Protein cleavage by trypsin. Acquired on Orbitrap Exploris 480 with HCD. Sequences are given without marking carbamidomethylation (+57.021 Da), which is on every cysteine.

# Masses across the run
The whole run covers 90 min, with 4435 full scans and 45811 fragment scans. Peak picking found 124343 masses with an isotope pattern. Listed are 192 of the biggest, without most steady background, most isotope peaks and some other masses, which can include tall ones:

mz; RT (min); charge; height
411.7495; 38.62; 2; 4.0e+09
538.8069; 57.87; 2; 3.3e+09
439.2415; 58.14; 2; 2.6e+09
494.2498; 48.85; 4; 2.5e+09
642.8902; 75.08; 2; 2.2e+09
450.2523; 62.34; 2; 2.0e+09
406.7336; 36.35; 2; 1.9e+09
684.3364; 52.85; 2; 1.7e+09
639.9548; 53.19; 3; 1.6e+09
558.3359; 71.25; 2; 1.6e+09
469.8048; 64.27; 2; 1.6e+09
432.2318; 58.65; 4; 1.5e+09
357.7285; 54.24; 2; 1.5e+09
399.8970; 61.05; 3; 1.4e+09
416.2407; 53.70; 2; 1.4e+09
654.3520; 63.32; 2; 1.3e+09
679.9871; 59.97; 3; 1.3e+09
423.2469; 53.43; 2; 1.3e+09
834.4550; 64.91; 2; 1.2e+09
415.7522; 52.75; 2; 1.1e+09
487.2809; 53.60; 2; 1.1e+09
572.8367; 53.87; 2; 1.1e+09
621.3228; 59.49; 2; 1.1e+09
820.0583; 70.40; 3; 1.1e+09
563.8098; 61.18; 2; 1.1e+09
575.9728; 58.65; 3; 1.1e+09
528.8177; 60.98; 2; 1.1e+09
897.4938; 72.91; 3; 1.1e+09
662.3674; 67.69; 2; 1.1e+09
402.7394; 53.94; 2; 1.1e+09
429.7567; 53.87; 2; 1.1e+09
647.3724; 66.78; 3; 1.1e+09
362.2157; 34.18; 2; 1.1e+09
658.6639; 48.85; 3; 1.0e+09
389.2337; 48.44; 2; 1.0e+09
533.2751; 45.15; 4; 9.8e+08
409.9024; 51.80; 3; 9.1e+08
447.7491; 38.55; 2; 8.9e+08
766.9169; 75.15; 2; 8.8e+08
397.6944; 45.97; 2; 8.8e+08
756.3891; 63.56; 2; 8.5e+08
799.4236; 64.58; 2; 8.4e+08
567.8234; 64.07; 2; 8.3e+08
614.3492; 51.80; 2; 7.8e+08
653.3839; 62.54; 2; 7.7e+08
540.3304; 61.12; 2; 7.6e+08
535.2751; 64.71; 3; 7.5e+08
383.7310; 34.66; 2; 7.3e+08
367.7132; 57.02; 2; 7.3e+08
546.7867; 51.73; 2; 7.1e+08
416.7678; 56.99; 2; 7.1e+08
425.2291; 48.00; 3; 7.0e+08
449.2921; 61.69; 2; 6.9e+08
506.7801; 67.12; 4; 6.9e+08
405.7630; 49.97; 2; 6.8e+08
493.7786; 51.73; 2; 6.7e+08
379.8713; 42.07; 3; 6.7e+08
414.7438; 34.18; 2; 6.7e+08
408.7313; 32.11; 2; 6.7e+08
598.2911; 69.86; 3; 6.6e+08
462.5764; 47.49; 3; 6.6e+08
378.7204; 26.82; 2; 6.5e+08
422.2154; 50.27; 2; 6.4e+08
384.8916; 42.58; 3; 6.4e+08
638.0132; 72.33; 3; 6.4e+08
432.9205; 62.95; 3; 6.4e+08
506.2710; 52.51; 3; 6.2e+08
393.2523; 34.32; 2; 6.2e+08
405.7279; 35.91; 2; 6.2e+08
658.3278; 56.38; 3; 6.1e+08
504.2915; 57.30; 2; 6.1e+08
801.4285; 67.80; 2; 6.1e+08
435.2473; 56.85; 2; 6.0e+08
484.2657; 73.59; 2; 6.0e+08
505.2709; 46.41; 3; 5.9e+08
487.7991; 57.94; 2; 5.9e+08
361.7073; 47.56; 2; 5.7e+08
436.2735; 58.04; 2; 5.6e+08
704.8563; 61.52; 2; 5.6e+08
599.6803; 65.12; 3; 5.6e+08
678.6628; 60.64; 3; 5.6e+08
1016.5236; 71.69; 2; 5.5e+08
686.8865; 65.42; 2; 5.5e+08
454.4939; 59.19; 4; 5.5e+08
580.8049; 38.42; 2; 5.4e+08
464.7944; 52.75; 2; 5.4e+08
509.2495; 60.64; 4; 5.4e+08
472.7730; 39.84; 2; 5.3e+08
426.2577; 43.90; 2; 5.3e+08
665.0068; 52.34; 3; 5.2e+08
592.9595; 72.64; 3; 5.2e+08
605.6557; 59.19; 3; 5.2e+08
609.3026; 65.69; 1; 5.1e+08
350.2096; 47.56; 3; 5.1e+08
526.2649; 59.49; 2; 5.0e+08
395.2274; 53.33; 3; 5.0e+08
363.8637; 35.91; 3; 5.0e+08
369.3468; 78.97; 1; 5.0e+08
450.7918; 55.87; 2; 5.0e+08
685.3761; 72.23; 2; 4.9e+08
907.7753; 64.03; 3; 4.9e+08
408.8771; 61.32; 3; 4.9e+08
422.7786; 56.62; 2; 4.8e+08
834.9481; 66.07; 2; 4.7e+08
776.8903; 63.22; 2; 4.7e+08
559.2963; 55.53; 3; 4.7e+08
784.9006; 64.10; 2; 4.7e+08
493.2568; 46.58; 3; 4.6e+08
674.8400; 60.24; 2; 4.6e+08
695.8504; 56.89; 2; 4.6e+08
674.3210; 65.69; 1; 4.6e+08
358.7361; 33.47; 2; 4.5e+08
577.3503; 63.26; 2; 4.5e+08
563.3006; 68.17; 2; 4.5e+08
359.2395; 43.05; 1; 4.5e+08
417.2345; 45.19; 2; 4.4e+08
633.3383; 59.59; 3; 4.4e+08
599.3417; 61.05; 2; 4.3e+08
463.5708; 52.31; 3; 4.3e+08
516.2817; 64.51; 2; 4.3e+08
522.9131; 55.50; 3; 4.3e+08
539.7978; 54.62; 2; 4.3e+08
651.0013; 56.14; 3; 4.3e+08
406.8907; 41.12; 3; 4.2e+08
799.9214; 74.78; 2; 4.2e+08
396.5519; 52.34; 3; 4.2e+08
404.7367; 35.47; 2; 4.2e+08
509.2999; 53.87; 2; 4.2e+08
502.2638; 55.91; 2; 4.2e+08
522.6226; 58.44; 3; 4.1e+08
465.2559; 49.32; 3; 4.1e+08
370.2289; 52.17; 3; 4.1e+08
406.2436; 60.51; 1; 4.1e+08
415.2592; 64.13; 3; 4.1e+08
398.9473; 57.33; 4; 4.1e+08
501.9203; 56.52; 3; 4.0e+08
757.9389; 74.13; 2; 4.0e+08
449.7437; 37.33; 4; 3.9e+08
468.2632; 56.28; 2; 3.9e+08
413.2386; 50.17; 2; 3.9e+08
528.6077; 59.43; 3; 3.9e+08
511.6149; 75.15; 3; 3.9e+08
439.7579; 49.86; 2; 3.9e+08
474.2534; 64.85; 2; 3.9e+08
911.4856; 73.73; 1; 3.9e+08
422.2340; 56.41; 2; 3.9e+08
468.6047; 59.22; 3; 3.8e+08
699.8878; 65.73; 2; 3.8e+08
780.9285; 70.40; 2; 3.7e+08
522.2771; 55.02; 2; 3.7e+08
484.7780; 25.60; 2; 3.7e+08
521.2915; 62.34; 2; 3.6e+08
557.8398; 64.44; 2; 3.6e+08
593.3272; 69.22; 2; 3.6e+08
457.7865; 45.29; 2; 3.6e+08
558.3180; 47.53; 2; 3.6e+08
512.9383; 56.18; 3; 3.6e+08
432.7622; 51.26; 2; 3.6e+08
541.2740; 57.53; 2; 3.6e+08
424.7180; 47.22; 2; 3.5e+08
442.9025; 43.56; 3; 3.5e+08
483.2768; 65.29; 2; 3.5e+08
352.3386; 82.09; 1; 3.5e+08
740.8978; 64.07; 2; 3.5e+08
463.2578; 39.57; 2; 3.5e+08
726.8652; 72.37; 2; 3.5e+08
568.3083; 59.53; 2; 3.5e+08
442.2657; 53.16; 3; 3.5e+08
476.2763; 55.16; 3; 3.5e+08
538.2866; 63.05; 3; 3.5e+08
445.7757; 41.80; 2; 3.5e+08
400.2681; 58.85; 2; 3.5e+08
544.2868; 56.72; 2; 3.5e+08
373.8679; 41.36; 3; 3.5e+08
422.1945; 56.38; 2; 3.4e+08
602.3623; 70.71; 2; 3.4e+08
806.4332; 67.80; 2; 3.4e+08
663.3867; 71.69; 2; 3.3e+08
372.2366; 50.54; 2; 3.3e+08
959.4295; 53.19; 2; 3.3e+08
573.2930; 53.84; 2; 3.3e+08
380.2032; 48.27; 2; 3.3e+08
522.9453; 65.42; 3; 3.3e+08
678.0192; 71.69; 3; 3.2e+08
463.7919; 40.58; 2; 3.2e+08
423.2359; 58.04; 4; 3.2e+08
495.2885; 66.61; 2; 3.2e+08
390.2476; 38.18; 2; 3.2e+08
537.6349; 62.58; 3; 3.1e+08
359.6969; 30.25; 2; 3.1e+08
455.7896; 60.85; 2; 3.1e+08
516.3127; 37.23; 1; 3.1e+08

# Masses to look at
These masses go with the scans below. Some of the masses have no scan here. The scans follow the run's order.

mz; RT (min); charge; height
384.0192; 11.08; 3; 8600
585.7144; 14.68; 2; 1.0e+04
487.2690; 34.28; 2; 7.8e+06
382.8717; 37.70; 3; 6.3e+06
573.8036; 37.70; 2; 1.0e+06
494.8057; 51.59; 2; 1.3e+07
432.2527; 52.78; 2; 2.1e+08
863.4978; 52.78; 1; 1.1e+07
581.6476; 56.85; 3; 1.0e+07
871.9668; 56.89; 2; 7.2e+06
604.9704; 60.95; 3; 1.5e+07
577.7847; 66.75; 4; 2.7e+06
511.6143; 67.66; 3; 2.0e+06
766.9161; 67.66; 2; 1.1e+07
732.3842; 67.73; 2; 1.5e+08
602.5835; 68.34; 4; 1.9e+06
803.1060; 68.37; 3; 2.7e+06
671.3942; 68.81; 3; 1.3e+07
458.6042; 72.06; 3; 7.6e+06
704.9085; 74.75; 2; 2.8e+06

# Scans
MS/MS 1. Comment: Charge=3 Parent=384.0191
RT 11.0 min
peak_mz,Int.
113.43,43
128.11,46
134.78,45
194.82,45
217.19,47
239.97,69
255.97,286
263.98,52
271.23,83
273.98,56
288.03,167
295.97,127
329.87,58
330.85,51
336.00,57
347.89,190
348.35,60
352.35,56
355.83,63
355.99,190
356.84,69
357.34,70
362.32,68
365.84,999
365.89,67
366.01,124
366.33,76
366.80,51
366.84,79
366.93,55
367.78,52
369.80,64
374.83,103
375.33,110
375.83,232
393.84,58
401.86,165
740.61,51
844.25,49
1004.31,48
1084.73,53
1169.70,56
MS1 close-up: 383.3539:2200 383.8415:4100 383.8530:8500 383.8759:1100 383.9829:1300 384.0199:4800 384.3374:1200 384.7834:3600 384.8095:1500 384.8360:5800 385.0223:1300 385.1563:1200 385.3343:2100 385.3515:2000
Ranked matches: no peptide assigned

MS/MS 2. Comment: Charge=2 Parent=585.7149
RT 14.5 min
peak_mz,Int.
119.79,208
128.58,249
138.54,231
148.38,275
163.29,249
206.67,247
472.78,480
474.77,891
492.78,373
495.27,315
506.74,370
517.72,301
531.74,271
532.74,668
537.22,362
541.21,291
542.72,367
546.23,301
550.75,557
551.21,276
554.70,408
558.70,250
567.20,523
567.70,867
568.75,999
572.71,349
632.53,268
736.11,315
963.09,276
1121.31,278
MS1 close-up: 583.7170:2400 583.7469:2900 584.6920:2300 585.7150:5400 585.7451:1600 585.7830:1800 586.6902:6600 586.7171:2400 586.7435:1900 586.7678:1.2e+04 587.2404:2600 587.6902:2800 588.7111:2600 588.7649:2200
Ranked matches: not identified

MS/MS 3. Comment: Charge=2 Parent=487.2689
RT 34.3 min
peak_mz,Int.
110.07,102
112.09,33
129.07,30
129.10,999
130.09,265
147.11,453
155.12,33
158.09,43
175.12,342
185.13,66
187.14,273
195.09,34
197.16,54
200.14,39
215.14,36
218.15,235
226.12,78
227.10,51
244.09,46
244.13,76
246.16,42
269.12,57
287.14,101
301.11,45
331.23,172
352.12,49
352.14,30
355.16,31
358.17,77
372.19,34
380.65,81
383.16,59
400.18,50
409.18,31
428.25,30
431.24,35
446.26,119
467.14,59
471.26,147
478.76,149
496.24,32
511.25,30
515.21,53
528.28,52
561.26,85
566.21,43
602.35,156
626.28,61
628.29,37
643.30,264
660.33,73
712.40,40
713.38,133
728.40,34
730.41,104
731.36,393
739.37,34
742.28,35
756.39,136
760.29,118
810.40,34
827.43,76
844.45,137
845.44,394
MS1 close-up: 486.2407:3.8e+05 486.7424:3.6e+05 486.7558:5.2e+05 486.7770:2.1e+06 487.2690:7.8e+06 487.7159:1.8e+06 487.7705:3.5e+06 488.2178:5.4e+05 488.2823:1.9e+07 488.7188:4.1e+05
Ranked matches:
#1 KDQGVDLAK: very strong, 99%
Peak assignments: 129.10 [y1-18] | 130.09 [y1-17] | 147.11 [y1] | 185.13 [int. LA] | 200.14 [y2-18] | 218.15 [y2] | 226.12 [b2-18] | 227.10 [b2-17] | 244.09 [int. DQ] | 244.13 [b2] | 301.11 [int. DQG] | 331.23 [y3] | 355.16 [b3-17] | 372.19 [b3] | 400.18 [int. DQGV] | 428.25 [y4-18] | 446.26 [y4] | 478.76 [p-17^2] | 511.25 [b5-17] | 528.28 [b5] | 602.35 [y6] | 626.28 [b6-17] | 643.30 [b6] | 712.40 [y7-18] | 713.38 [y7-17] | 728.40 [a7] | 730.41 [y7] | 739.37 [b7-17] | 756.39 [b7] | 810.40 [b8-17] | 827.43 [b8] | 845.44 [y8]

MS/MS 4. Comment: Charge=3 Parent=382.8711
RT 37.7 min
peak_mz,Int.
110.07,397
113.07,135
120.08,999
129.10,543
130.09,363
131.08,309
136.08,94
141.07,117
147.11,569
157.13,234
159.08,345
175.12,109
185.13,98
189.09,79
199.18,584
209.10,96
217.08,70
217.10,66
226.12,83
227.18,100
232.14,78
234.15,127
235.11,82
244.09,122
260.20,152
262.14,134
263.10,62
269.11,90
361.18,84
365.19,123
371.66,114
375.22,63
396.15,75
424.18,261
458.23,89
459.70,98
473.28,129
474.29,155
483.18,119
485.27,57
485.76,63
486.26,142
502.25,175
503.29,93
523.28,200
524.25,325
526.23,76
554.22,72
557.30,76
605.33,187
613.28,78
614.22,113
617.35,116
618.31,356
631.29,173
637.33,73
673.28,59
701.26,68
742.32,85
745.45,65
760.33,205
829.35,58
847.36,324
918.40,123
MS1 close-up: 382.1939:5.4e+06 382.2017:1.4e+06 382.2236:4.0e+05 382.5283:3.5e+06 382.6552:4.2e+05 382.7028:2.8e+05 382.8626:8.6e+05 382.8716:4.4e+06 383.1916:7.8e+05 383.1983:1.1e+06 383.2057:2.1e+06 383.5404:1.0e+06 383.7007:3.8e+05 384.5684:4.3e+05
Ranked matches:
#1 TGENKDELLK: very strong, 99%
Peak assignments: 129.10 [y1-18] | 130.09 [y1-17] | 131.08 [a2] | 141.07 [b2-18] | 147.11 [y1] | 159.08 [b2] | 260.20 [y2] | 485.76 [y8-18^2] | 486.26 [y8-17^2] | 523.28 [y9^2] | 617.35 [y5] | 745.45 [y6]
Likely co-fragmented peptide: LLASEEHMSK/3 at m/z 382.19, with 227.18 [b2] | 234.15 [y2] | 365.19 [y3] | 502.25 [y4] | 631.29 [y5] | 760.33 [y6] | 847.36 [y7] | 918.40 [y8]

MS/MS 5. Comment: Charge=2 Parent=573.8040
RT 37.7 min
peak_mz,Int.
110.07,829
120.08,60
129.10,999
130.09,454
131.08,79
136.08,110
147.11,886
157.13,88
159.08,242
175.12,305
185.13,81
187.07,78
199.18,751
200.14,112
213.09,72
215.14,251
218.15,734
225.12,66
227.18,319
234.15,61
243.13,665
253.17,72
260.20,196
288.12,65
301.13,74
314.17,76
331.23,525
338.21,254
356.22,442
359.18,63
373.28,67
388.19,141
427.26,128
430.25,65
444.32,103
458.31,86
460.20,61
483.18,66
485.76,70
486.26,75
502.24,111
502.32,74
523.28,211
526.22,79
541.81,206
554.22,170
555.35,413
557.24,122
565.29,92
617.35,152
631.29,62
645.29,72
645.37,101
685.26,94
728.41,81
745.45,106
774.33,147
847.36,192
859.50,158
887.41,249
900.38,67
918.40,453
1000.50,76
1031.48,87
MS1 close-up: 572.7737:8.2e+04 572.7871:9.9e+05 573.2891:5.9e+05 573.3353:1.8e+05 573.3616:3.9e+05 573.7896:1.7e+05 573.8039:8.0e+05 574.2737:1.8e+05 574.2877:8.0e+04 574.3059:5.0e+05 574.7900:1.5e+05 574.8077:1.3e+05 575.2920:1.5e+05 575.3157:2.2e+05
Same neutral mass as scan 4, at another charge and at about the same time. The peaks in common include that scan's b2, y1, y2, y5, y6 and y9^2.
Ranked matches:
#1 TGENKDELLK: very strong, 99%
Peak assignments: 129.10 [y1-18] | 130.09 [y1-17] | 131.08 [a2] | 147.11 [y1] | 159.08 [b2] | 260.20 [y2] | 288.12 [b3] | 338.21 [int. ELL-18] | 356.22 [int. ELL] | 373.28 [y3] | 430.25 [y7^2] | 485.76 [y8-18^2] | 486.26 [y8-17^2] | 502.32 [y4] | 523.28 [y9^2] | 565.29 [p-17^2] | 617.35 [y5] | 745.45 [y6] | 774.33 [b7] | 859.50 [y7] | 887.41 [b8] | 1000.50 [b9]
Likely co-fragmented peptide: LLASEEHMSK/2 at m/z 572.79, with 227.18 [b2] | 234.15 [y2] | 502.24 [y4] | 631.29 [y5] | 847.36 [y7] | 918.40 [y8] | 1031.48 [y9]

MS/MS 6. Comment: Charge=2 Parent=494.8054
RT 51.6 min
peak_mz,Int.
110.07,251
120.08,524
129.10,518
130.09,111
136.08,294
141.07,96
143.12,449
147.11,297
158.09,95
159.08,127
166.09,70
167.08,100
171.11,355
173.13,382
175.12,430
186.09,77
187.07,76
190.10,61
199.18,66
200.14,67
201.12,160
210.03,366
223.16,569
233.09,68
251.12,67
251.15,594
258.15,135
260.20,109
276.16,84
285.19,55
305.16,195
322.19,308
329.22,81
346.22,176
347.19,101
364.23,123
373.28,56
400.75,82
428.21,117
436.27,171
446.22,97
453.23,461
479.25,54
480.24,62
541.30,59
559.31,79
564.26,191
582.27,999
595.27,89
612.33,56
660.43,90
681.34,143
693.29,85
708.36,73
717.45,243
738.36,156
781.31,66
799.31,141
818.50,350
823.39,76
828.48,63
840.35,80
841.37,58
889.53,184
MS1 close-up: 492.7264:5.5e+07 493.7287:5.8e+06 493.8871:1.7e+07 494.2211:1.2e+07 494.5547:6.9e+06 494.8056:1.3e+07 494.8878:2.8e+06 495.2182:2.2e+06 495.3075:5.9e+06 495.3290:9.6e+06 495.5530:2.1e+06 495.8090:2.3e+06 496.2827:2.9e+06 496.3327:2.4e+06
Ranked matches:
#1 VATGSSLIIK: very strong, 99%
Peak assignments: 129.10 [y1-18] | 130.09 [y1-17] | 143.12 [a2] | 147.11 [y1] | 171.11 [b2] | 260.20 [y2] | 373.28 [y3] | 400.75 [y8-18^2] | 436.27 [y9-18^2] | 660.43 [y6] | 717.45 [y7] | 818.50 [y8] | 889.53 [y9]

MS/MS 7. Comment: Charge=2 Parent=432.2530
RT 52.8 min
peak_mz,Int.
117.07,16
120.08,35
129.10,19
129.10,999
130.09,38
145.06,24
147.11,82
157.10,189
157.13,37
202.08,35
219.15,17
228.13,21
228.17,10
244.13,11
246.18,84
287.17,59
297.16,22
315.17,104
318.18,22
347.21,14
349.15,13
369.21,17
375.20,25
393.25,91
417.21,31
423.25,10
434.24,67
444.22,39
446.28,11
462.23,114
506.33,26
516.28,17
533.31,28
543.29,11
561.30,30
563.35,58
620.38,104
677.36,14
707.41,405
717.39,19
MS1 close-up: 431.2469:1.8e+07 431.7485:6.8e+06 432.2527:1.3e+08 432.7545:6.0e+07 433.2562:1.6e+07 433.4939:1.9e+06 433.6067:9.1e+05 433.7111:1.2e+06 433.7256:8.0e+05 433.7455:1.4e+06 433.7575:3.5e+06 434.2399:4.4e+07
Ranked matches:
#1 GVSGGLFVK: very strong, 99%
Peak assignments: 117.07 [int. SG-28] | 120.08 [F immonium] | 129.10 [a2] | 130.09 [y1-17] | 145.06 [int. SG] | 147.11 [y1] | 157.10 [b2] | 202.08 [int. SGG] | 228.13 [int. GGL] | 228.17 [y2-18] | 244.13 [b3] | 246.18 [y2] | 315.17 [int. SGGL] | 318.18 [int. GLF] | 375.20 [int. GGLF] | 393.25 [y3] | 423.25 [p-18^2] | 506.33 [y4] | 563.35 [y5] | 620.38 [y6] | 707.41 [y7] | 717.39 [b8]

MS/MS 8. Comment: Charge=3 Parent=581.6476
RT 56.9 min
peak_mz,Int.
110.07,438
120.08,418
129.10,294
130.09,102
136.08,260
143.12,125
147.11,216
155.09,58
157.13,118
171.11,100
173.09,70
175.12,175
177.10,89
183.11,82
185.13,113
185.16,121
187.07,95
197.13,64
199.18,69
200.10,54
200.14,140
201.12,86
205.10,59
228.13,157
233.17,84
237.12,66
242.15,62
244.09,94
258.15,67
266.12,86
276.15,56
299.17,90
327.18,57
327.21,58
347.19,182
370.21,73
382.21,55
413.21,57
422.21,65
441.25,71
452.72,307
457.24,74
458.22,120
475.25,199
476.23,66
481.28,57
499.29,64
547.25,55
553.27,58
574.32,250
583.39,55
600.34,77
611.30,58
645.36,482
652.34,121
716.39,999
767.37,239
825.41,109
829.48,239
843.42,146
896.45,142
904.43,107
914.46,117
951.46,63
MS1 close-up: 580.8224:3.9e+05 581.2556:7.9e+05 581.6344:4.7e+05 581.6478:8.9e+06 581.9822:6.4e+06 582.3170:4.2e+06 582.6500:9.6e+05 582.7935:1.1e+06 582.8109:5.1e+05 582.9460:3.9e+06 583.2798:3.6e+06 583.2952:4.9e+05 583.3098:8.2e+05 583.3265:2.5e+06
Ranked matches:
#1 QVVTATADGAIAAVQAEK: very strong, 99%
Peak assignments: 129.10 [y1-18] | 130.09 [y1-17] | 143.12 [int. AV-28] | 147.11 [y1] | 157.13 [int. AI-28] | 171.11 [int. AV] | 173.09 [int. TA] | 183.11 [int. VT-18] | 185.13 [int. AI] | 187.07 [int. AD] | 200.10 [int. QA] | 200.14 [a2] | 201.12 [int. VT] | 228.13 [b2] | 242.15 [int. GAI] | 244.09 [int. ADG] | 258.15 [y2-18] | 276.15 [y2] | 299.17 [int. AVQ] | 327.21 [b3] | 347.19 [y3] | 370.21 [int. AAVQ] | 457.24 [y4-18] | 458.22 [y4-17] | 475.25 [y4] | 481.28 [b5-18] | 499.29 [b5] | 574.32 [y5] | 600.34 [b6] | 645.36 [y6] | 716.39 [y7] | 825.41 [b9-18] | 829.48 [y8] | 843.42 [b9] | 896.45 [b10-18] | 914.46 [b10]

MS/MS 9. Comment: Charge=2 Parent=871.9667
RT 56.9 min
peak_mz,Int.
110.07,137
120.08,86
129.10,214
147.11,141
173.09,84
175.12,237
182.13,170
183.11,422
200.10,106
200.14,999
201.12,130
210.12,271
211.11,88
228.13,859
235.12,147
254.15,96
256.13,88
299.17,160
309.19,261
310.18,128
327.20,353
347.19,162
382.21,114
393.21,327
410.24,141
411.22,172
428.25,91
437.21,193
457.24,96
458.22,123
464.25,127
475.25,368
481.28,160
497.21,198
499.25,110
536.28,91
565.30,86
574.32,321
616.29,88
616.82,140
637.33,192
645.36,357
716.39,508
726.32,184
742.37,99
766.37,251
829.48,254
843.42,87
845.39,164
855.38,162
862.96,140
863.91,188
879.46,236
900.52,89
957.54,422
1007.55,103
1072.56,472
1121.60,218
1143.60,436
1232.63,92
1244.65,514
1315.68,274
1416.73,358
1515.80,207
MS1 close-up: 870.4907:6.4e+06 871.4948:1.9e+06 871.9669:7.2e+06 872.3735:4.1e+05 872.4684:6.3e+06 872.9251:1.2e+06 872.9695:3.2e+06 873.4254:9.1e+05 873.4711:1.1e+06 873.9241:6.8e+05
The same neutral mass as scan 8, at another charge and at about the same time. Recurring here: scan 8's b9, y1, y3, y4, y5, y6, y7 and y8.
Ranked matches:
#1 QVVTATADGAIAAVQAEK: very strong, 99%
Peak assignments: 129.10 [y1-18] | 147.11 [y1] | 173.09 [int. TA] | 183.11 [int. VT-18] | 200.10 [int. QA] | 200.14 [a2] | 201.12 [int. VT] | 210.12 [b2-18] | 211.11 [b2-17] | 228.13 [b2] | 299.17 [int. AVQ] | 309.19 [b3-18] | 310.18 [b3-17] | 327.20 [b3] | 347.19 [y3] | 410.24 [b4-18] | 411.22 [b4-17] | 428.25 [b4] | 457.24 [y4-18] | 458.22 [y4-17] | 475.25 [y4] | 481.28 [b5-18] | 574.32 [y5] | 645.36 [y6] | 716.39 [y7] | 829.48 [y8] | 843.42 [b9] | 862.96 [p-18^2] | 900.52 [y9] | 957.54 [y10] | 1072.56 [y11] | 1143.60 [y12] | 1244.65 [y13] | 1315.68 [y14] | 1416.73 [y15] | 1515.80 [y16]

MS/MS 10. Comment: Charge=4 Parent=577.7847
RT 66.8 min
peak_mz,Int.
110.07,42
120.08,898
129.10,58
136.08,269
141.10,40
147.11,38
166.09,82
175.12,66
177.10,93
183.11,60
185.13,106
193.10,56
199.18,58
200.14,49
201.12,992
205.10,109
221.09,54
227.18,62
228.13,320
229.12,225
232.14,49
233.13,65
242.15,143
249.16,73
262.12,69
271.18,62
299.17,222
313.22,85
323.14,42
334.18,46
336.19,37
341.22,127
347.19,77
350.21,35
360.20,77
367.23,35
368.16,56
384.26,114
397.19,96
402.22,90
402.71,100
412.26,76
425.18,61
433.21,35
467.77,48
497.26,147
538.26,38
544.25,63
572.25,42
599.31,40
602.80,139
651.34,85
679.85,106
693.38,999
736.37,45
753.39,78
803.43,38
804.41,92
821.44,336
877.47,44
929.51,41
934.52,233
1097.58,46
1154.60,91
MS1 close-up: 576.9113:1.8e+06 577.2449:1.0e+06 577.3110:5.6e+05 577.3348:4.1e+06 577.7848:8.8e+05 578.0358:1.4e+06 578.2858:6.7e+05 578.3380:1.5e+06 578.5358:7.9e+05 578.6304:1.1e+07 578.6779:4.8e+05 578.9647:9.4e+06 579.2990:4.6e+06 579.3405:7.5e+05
Ranked matches:
#1 FYALAMFPYPSGNLHMGHVR: weak, 60%
#2 anything else: weak, 40%
Peak assignments: 110.07 [H immonium] | 120.08 [F immonium] | 136.08 [Y immonium] | 175.12 [y1] | 599.31 [y5] | 602.80 [y11^2] | 736.37 [y6]
Likely co-fragmented peptide: DIFGFGYIQPVHQGR/3 at m/z 578.63, with 229.12 [b2] | 232.14 [y2] | 360.20 [y3] | 433.21 [b4] | 497.26 [y4] | 693.38 [y6] | 821.44 [y7] | 934.52 [y8] | 1097.58 [y9] | 1154.60 [y10]

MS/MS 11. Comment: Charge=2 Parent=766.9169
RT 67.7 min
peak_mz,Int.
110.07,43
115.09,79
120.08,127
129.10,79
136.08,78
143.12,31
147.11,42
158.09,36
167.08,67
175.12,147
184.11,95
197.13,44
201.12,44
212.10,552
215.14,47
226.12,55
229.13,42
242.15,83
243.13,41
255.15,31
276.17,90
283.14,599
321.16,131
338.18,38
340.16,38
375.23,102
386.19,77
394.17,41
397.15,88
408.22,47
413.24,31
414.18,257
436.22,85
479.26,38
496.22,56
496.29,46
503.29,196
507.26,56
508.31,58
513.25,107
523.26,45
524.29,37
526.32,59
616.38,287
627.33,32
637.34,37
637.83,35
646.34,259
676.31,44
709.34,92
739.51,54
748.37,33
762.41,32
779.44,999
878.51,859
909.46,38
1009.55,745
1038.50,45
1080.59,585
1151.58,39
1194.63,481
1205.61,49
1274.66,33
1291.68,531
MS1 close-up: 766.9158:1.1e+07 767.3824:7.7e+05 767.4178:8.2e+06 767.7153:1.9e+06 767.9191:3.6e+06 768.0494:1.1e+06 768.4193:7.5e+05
Ranked matches:
#1 AGLPNAMVYLQVTR: very strong, 99%
Peak assignments: 136.08 [Y immonium] | 158.09 [y1-17] | 175.12 [y1] | 184.11 [int. PN-28] | 201.12 [int. VT] | 212.10 [int. PN] | 242.15 [b3] | 276.17 [y2] | 283.14 [int. PNA] | 375.23 [y3] | 414.18 [int. PNAM] | 436.22 [b5-17] | 496.29 [a6] | 503.29 [y4] | 507.26 [b6-17] | 513.25 [int. PNAMV] | 524.29 [b6] | 616.38 [y5] | 637.34 [y11-18^2] | 637.83 [y11-17^2] | 646.34 [y11^2] | 676.31 [int. PNAMVY] | 762.41 [y6-17] | 779.44 [y6] | 878.51 [y7] | 1009.55 [y8] | 1080.59 [y9] | 1194.63 [y10] | 1274.66 [y11-17] | 1291.68 [y11]

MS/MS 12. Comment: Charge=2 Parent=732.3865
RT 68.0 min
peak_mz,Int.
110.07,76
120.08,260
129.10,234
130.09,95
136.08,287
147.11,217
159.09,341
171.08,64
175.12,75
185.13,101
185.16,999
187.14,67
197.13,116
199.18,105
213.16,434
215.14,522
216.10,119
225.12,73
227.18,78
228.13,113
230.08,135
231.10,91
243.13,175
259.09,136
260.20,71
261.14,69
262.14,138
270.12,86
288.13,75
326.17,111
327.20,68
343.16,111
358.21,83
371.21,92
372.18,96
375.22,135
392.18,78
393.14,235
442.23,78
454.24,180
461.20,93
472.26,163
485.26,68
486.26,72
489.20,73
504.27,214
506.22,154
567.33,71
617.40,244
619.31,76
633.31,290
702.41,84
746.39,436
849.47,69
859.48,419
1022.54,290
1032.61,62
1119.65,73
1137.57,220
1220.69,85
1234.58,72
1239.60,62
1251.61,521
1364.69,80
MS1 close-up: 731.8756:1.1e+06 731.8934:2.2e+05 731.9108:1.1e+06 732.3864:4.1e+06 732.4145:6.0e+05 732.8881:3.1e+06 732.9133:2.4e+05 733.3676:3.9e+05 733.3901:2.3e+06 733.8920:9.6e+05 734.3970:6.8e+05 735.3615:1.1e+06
Ranked matches:
#1 VLNDYLLEELDK: very strong, 99%
Peak assignments: 129.10 [y1-18] | 130.09 [y1-17] | 136.08 [Y immonium] | 147.11 [y1] | 185.16 [a2] | 199.18 [int. LL-28] | 213.16 [b2] | 215.14 [int. LE-28] | 225.12 [int. LE-18] | 227.18 [int. LL] | 228.13 [int. LN] | 230.08 [int. ND] | 231.10 [int. EE-28] | 243.13 [int. LE] | 259.09 [int. EE] | 262.14 [y2] | 327.20 [b3] | 343.16 [int. LND] | 372.18 [int. LEE] | 375.22 [y3] | 392.18 [int. DYL] | 393.14 [int. NDY] | 442.23 [b4] | 485.26 [int. LLEE] | 486.26 [y4-18] | 504.27 [y4] | 506.22 [int. LNDY] | 633.31 [y5] | 746.39 [y6] | 859.48 [y7] | 1022.54 [y8] | 1137.57 [y9] | 1234.58 [y10-17] | 1251.61 [y10] | 1364.69 [y11]

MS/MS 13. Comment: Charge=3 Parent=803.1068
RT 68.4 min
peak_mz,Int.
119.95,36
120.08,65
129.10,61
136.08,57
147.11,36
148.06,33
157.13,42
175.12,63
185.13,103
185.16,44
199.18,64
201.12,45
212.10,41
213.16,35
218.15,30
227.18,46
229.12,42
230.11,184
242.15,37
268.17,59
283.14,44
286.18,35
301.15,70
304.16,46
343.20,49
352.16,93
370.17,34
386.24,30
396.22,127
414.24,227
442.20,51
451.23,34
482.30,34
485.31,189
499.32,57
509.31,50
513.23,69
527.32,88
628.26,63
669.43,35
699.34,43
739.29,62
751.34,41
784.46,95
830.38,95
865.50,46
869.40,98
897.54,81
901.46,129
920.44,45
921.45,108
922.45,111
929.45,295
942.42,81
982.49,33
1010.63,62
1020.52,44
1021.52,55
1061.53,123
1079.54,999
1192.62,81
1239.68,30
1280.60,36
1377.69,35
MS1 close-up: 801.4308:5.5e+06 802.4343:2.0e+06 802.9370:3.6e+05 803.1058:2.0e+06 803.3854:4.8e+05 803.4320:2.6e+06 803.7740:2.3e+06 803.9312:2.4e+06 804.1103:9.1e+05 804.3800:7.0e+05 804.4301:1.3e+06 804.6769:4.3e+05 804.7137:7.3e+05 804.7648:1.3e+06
Ranked matches:
#1 RAGVEEGMVPGGGTVLIDAIPAVAK: strong, 90%
Peak assignments: 129.10 [y1-18] | 147.11 [y1] | 201.12 [y2-17] | 218.15 [y2] | 485.31 [y5] | 669.43 [y7] | 699.34 [b7] | 784.46 [y8] | 830.38 [b8] | 897.54 [y9] | 901.46 [a9] | 929.45 [b9] | 1010.63 [y10] | 1280.60 [b14-18]

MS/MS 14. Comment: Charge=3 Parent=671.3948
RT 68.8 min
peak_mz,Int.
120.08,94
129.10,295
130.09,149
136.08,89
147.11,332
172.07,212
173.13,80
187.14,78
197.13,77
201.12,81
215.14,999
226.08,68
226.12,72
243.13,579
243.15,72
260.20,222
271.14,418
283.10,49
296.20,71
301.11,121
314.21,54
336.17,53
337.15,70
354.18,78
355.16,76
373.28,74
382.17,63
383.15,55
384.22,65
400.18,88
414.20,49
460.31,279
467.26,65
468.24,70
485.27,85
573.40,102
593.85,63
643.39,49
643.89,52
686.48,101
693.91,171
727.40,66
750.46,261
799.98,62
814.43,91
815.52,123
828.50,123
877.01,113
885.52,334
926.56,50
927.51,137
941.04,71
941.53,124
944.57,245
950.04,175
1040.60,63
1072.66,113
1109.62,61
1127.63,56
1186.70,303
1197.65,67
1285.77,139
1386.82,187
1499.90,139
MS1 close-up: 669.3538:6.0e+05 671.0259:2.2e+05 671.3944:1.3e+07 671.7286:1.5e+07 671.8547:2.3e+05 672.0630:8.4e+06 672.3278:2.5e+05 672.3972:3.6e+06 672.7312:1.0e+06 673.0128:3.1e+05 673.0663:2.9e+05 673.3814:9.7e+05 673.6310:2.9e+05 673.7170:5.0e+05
Ranked matches:
#1 IENGVLTVNKEELISLIK: very strong, 99%
Peak assignments: 129.10 [y1-18] | 130.09 [y1-17] | 147.11 [y1] | 172.07 [int. NG] | 173.13 [int. TV-28] | 187.14 [y3^2] | 201.12 [int. TV] | 215.14 [a2] | 243.13 [b2] | 243.15 [int. NK] | 260.20 [y2] | 271.14 [int. NGV] | 283.10 [int. ENG-18] | 296.20 [int. VLT-18] | 301.11 [int. ENG] | 314.21 [int. VLT] | 373.28 [y3] | 384.22 [int. NGVL] | 400.18 [int. ENGV] | 414.20 [b4] | 460.31 [y4] | 573.40 [y5] | 593.85 [y10^2] | 643.39 [y11^2] | 643.89 [y11^2 isotope] | 686.48 [y6] | 693.91 [y12^2] | 727.40 [b7] | 750.46 [y13^2] | 799.98 [y14^2] | 815.52 [y7] | 828.50 [y15^2] | 877.01 [y16-17^2] | 885.52 [y16^2] | 926.56 [y8-18] | 941.04 [y17-18^2] | 941.53 [y17-17^2] | 944.57 [y8] | 950.04 [y17^2] | 1072.66 [y9] | 1186.70 [y10] | 1197.65 [b11] | 1285.77 [y11] | 1386.82 [y12] | 1499.90 [y13]

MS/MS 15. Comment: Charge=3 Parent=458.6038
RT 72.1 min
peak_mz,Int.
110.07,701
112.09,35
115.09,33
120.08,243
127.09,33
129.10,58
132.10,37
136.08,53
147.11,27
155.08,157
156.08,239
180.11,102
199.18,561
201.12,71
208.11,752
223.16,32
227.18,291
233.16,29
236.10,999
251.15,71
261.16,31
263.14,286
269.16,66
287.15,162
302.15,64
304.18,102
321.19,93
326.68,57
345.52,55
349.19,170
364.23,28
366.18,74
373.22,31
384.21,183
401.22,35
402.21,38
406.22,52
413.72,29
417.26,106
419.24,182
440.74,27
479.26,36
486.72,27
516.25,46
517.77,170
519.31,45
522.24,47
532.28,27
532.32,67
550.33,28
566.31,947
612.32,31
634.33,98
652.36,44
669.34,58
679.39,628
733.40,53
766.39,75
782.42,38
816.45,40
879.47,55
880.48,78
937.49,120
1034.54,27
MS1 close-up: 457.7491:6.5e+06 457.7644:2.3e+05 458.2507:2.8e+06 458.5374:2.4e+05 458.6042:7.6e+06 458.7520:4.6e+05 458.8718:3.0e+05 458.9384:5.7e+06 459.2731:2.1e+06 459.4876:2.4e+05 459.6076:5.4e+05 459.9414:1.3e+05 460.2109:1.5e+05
Ranked matches:
#1 LIIPGFVDLHLH: very strong, 99%
Peak assignments: 110.07 [H immonium] | 120.08 [F immonium] | 156.08 [y1] | 199.18 [a2] | 227.18 [b2] | 251.15 [y2-18] | 269.16 [y2] | 302.15 [int. PGF] | 345.52 [y9^3] | 364.23 [int. LHL] | 366.18 [int. DLH] | 401.22 [int. PGFV] | 406.22 [y3] | 440.74 [y7^2] | 479.26 [int. DLHL] | 516.25 [int. PGFVD] | 517.77 [y9^2] | 519.31 [y4] | 634.33 [y5] | 733.40 [y6] | 880.48 [y7] | 937.49 [y8] | 1034.54 [y9]

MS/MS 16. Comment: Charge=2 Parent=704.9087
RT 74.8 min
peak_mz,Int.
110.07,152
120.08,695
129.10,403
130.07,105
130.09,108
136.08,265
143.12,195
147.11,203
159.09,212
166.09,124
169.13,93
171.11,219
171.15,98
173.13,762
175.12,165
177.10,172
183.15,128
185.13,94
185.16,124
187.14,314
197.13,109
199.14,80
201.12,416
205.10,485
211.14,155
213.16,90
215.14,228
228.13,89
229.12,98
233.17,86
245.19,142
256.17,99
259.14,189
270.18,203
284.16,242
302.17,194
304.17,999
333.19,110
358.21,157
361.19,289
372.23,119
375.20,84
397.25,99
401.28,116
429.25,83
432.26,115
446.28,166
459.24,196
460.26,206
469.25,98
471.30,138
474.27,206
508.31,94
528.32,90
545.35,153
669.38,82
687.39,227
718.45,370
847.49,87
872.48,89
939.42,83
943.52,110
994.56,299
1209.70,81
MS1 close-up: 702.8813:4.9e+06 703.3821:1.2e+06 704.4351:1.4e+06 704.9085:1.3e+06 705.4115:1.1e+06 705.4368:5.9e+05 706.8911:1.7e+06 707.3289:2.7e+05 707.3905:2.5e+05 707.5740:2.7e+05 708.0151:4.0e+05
Ranked matches:
#1 SITLFEPLFITK: very strong, 99%
Peak assignments: 120.08 [F immonium] | 129.10 [y1-18] | 130.09 [y1-17] | 147.11 [y1] | 173.13 [a2] | 201.12 [b2] | 284.16 [b3-18] | 302.17 [b3] | 358.21 [int. PLF] | 397.25 [b4-18] | 471.30 [int. PLFI] | 508.31 [y4] | 718.45 [y6] | 847.49 [y7] | 994.56 [y8]

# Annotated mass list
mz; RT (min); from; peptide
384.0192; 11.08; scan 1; unknown
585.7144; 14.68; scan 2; unknown
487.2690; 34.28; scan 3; KDQGVDLAK
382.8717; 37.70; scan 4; TGENKDELLK
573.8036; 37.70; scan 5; TGENKDELLK
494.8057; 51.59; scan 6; VATGSSLIIK
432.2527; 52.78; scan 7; GVSGGLFVK
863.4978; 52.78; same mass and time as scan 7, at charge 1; GVSGGLFVK
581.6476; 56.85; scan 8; QVVTATADGAIAAVQAEK
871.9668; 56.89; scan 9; QVVTATADGAIAAVQAEK
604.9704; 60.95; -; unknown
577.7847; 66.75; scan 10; FYALAMFPYPSGNLHMGHVR (uncertain)
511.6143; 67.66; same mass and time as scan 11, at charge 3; AGLPNAMVYLQVTR
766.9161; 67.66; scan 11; AGLPNAMVYLQVTR
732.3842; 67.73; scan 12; VLNDYLLEELDK
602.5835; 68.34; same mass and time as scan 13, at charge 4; RAGVEEGMVPGGGTVLIDAIPAVAK
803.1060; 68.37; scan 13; RAGVEEGMVPGGGTVLIDAIPAVAK
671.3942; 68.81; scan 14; IENGVLTVNKEELISLIK
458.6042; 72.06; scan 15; LIIPGFVDLHLH
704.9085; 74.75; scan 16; SITLFEPLFITK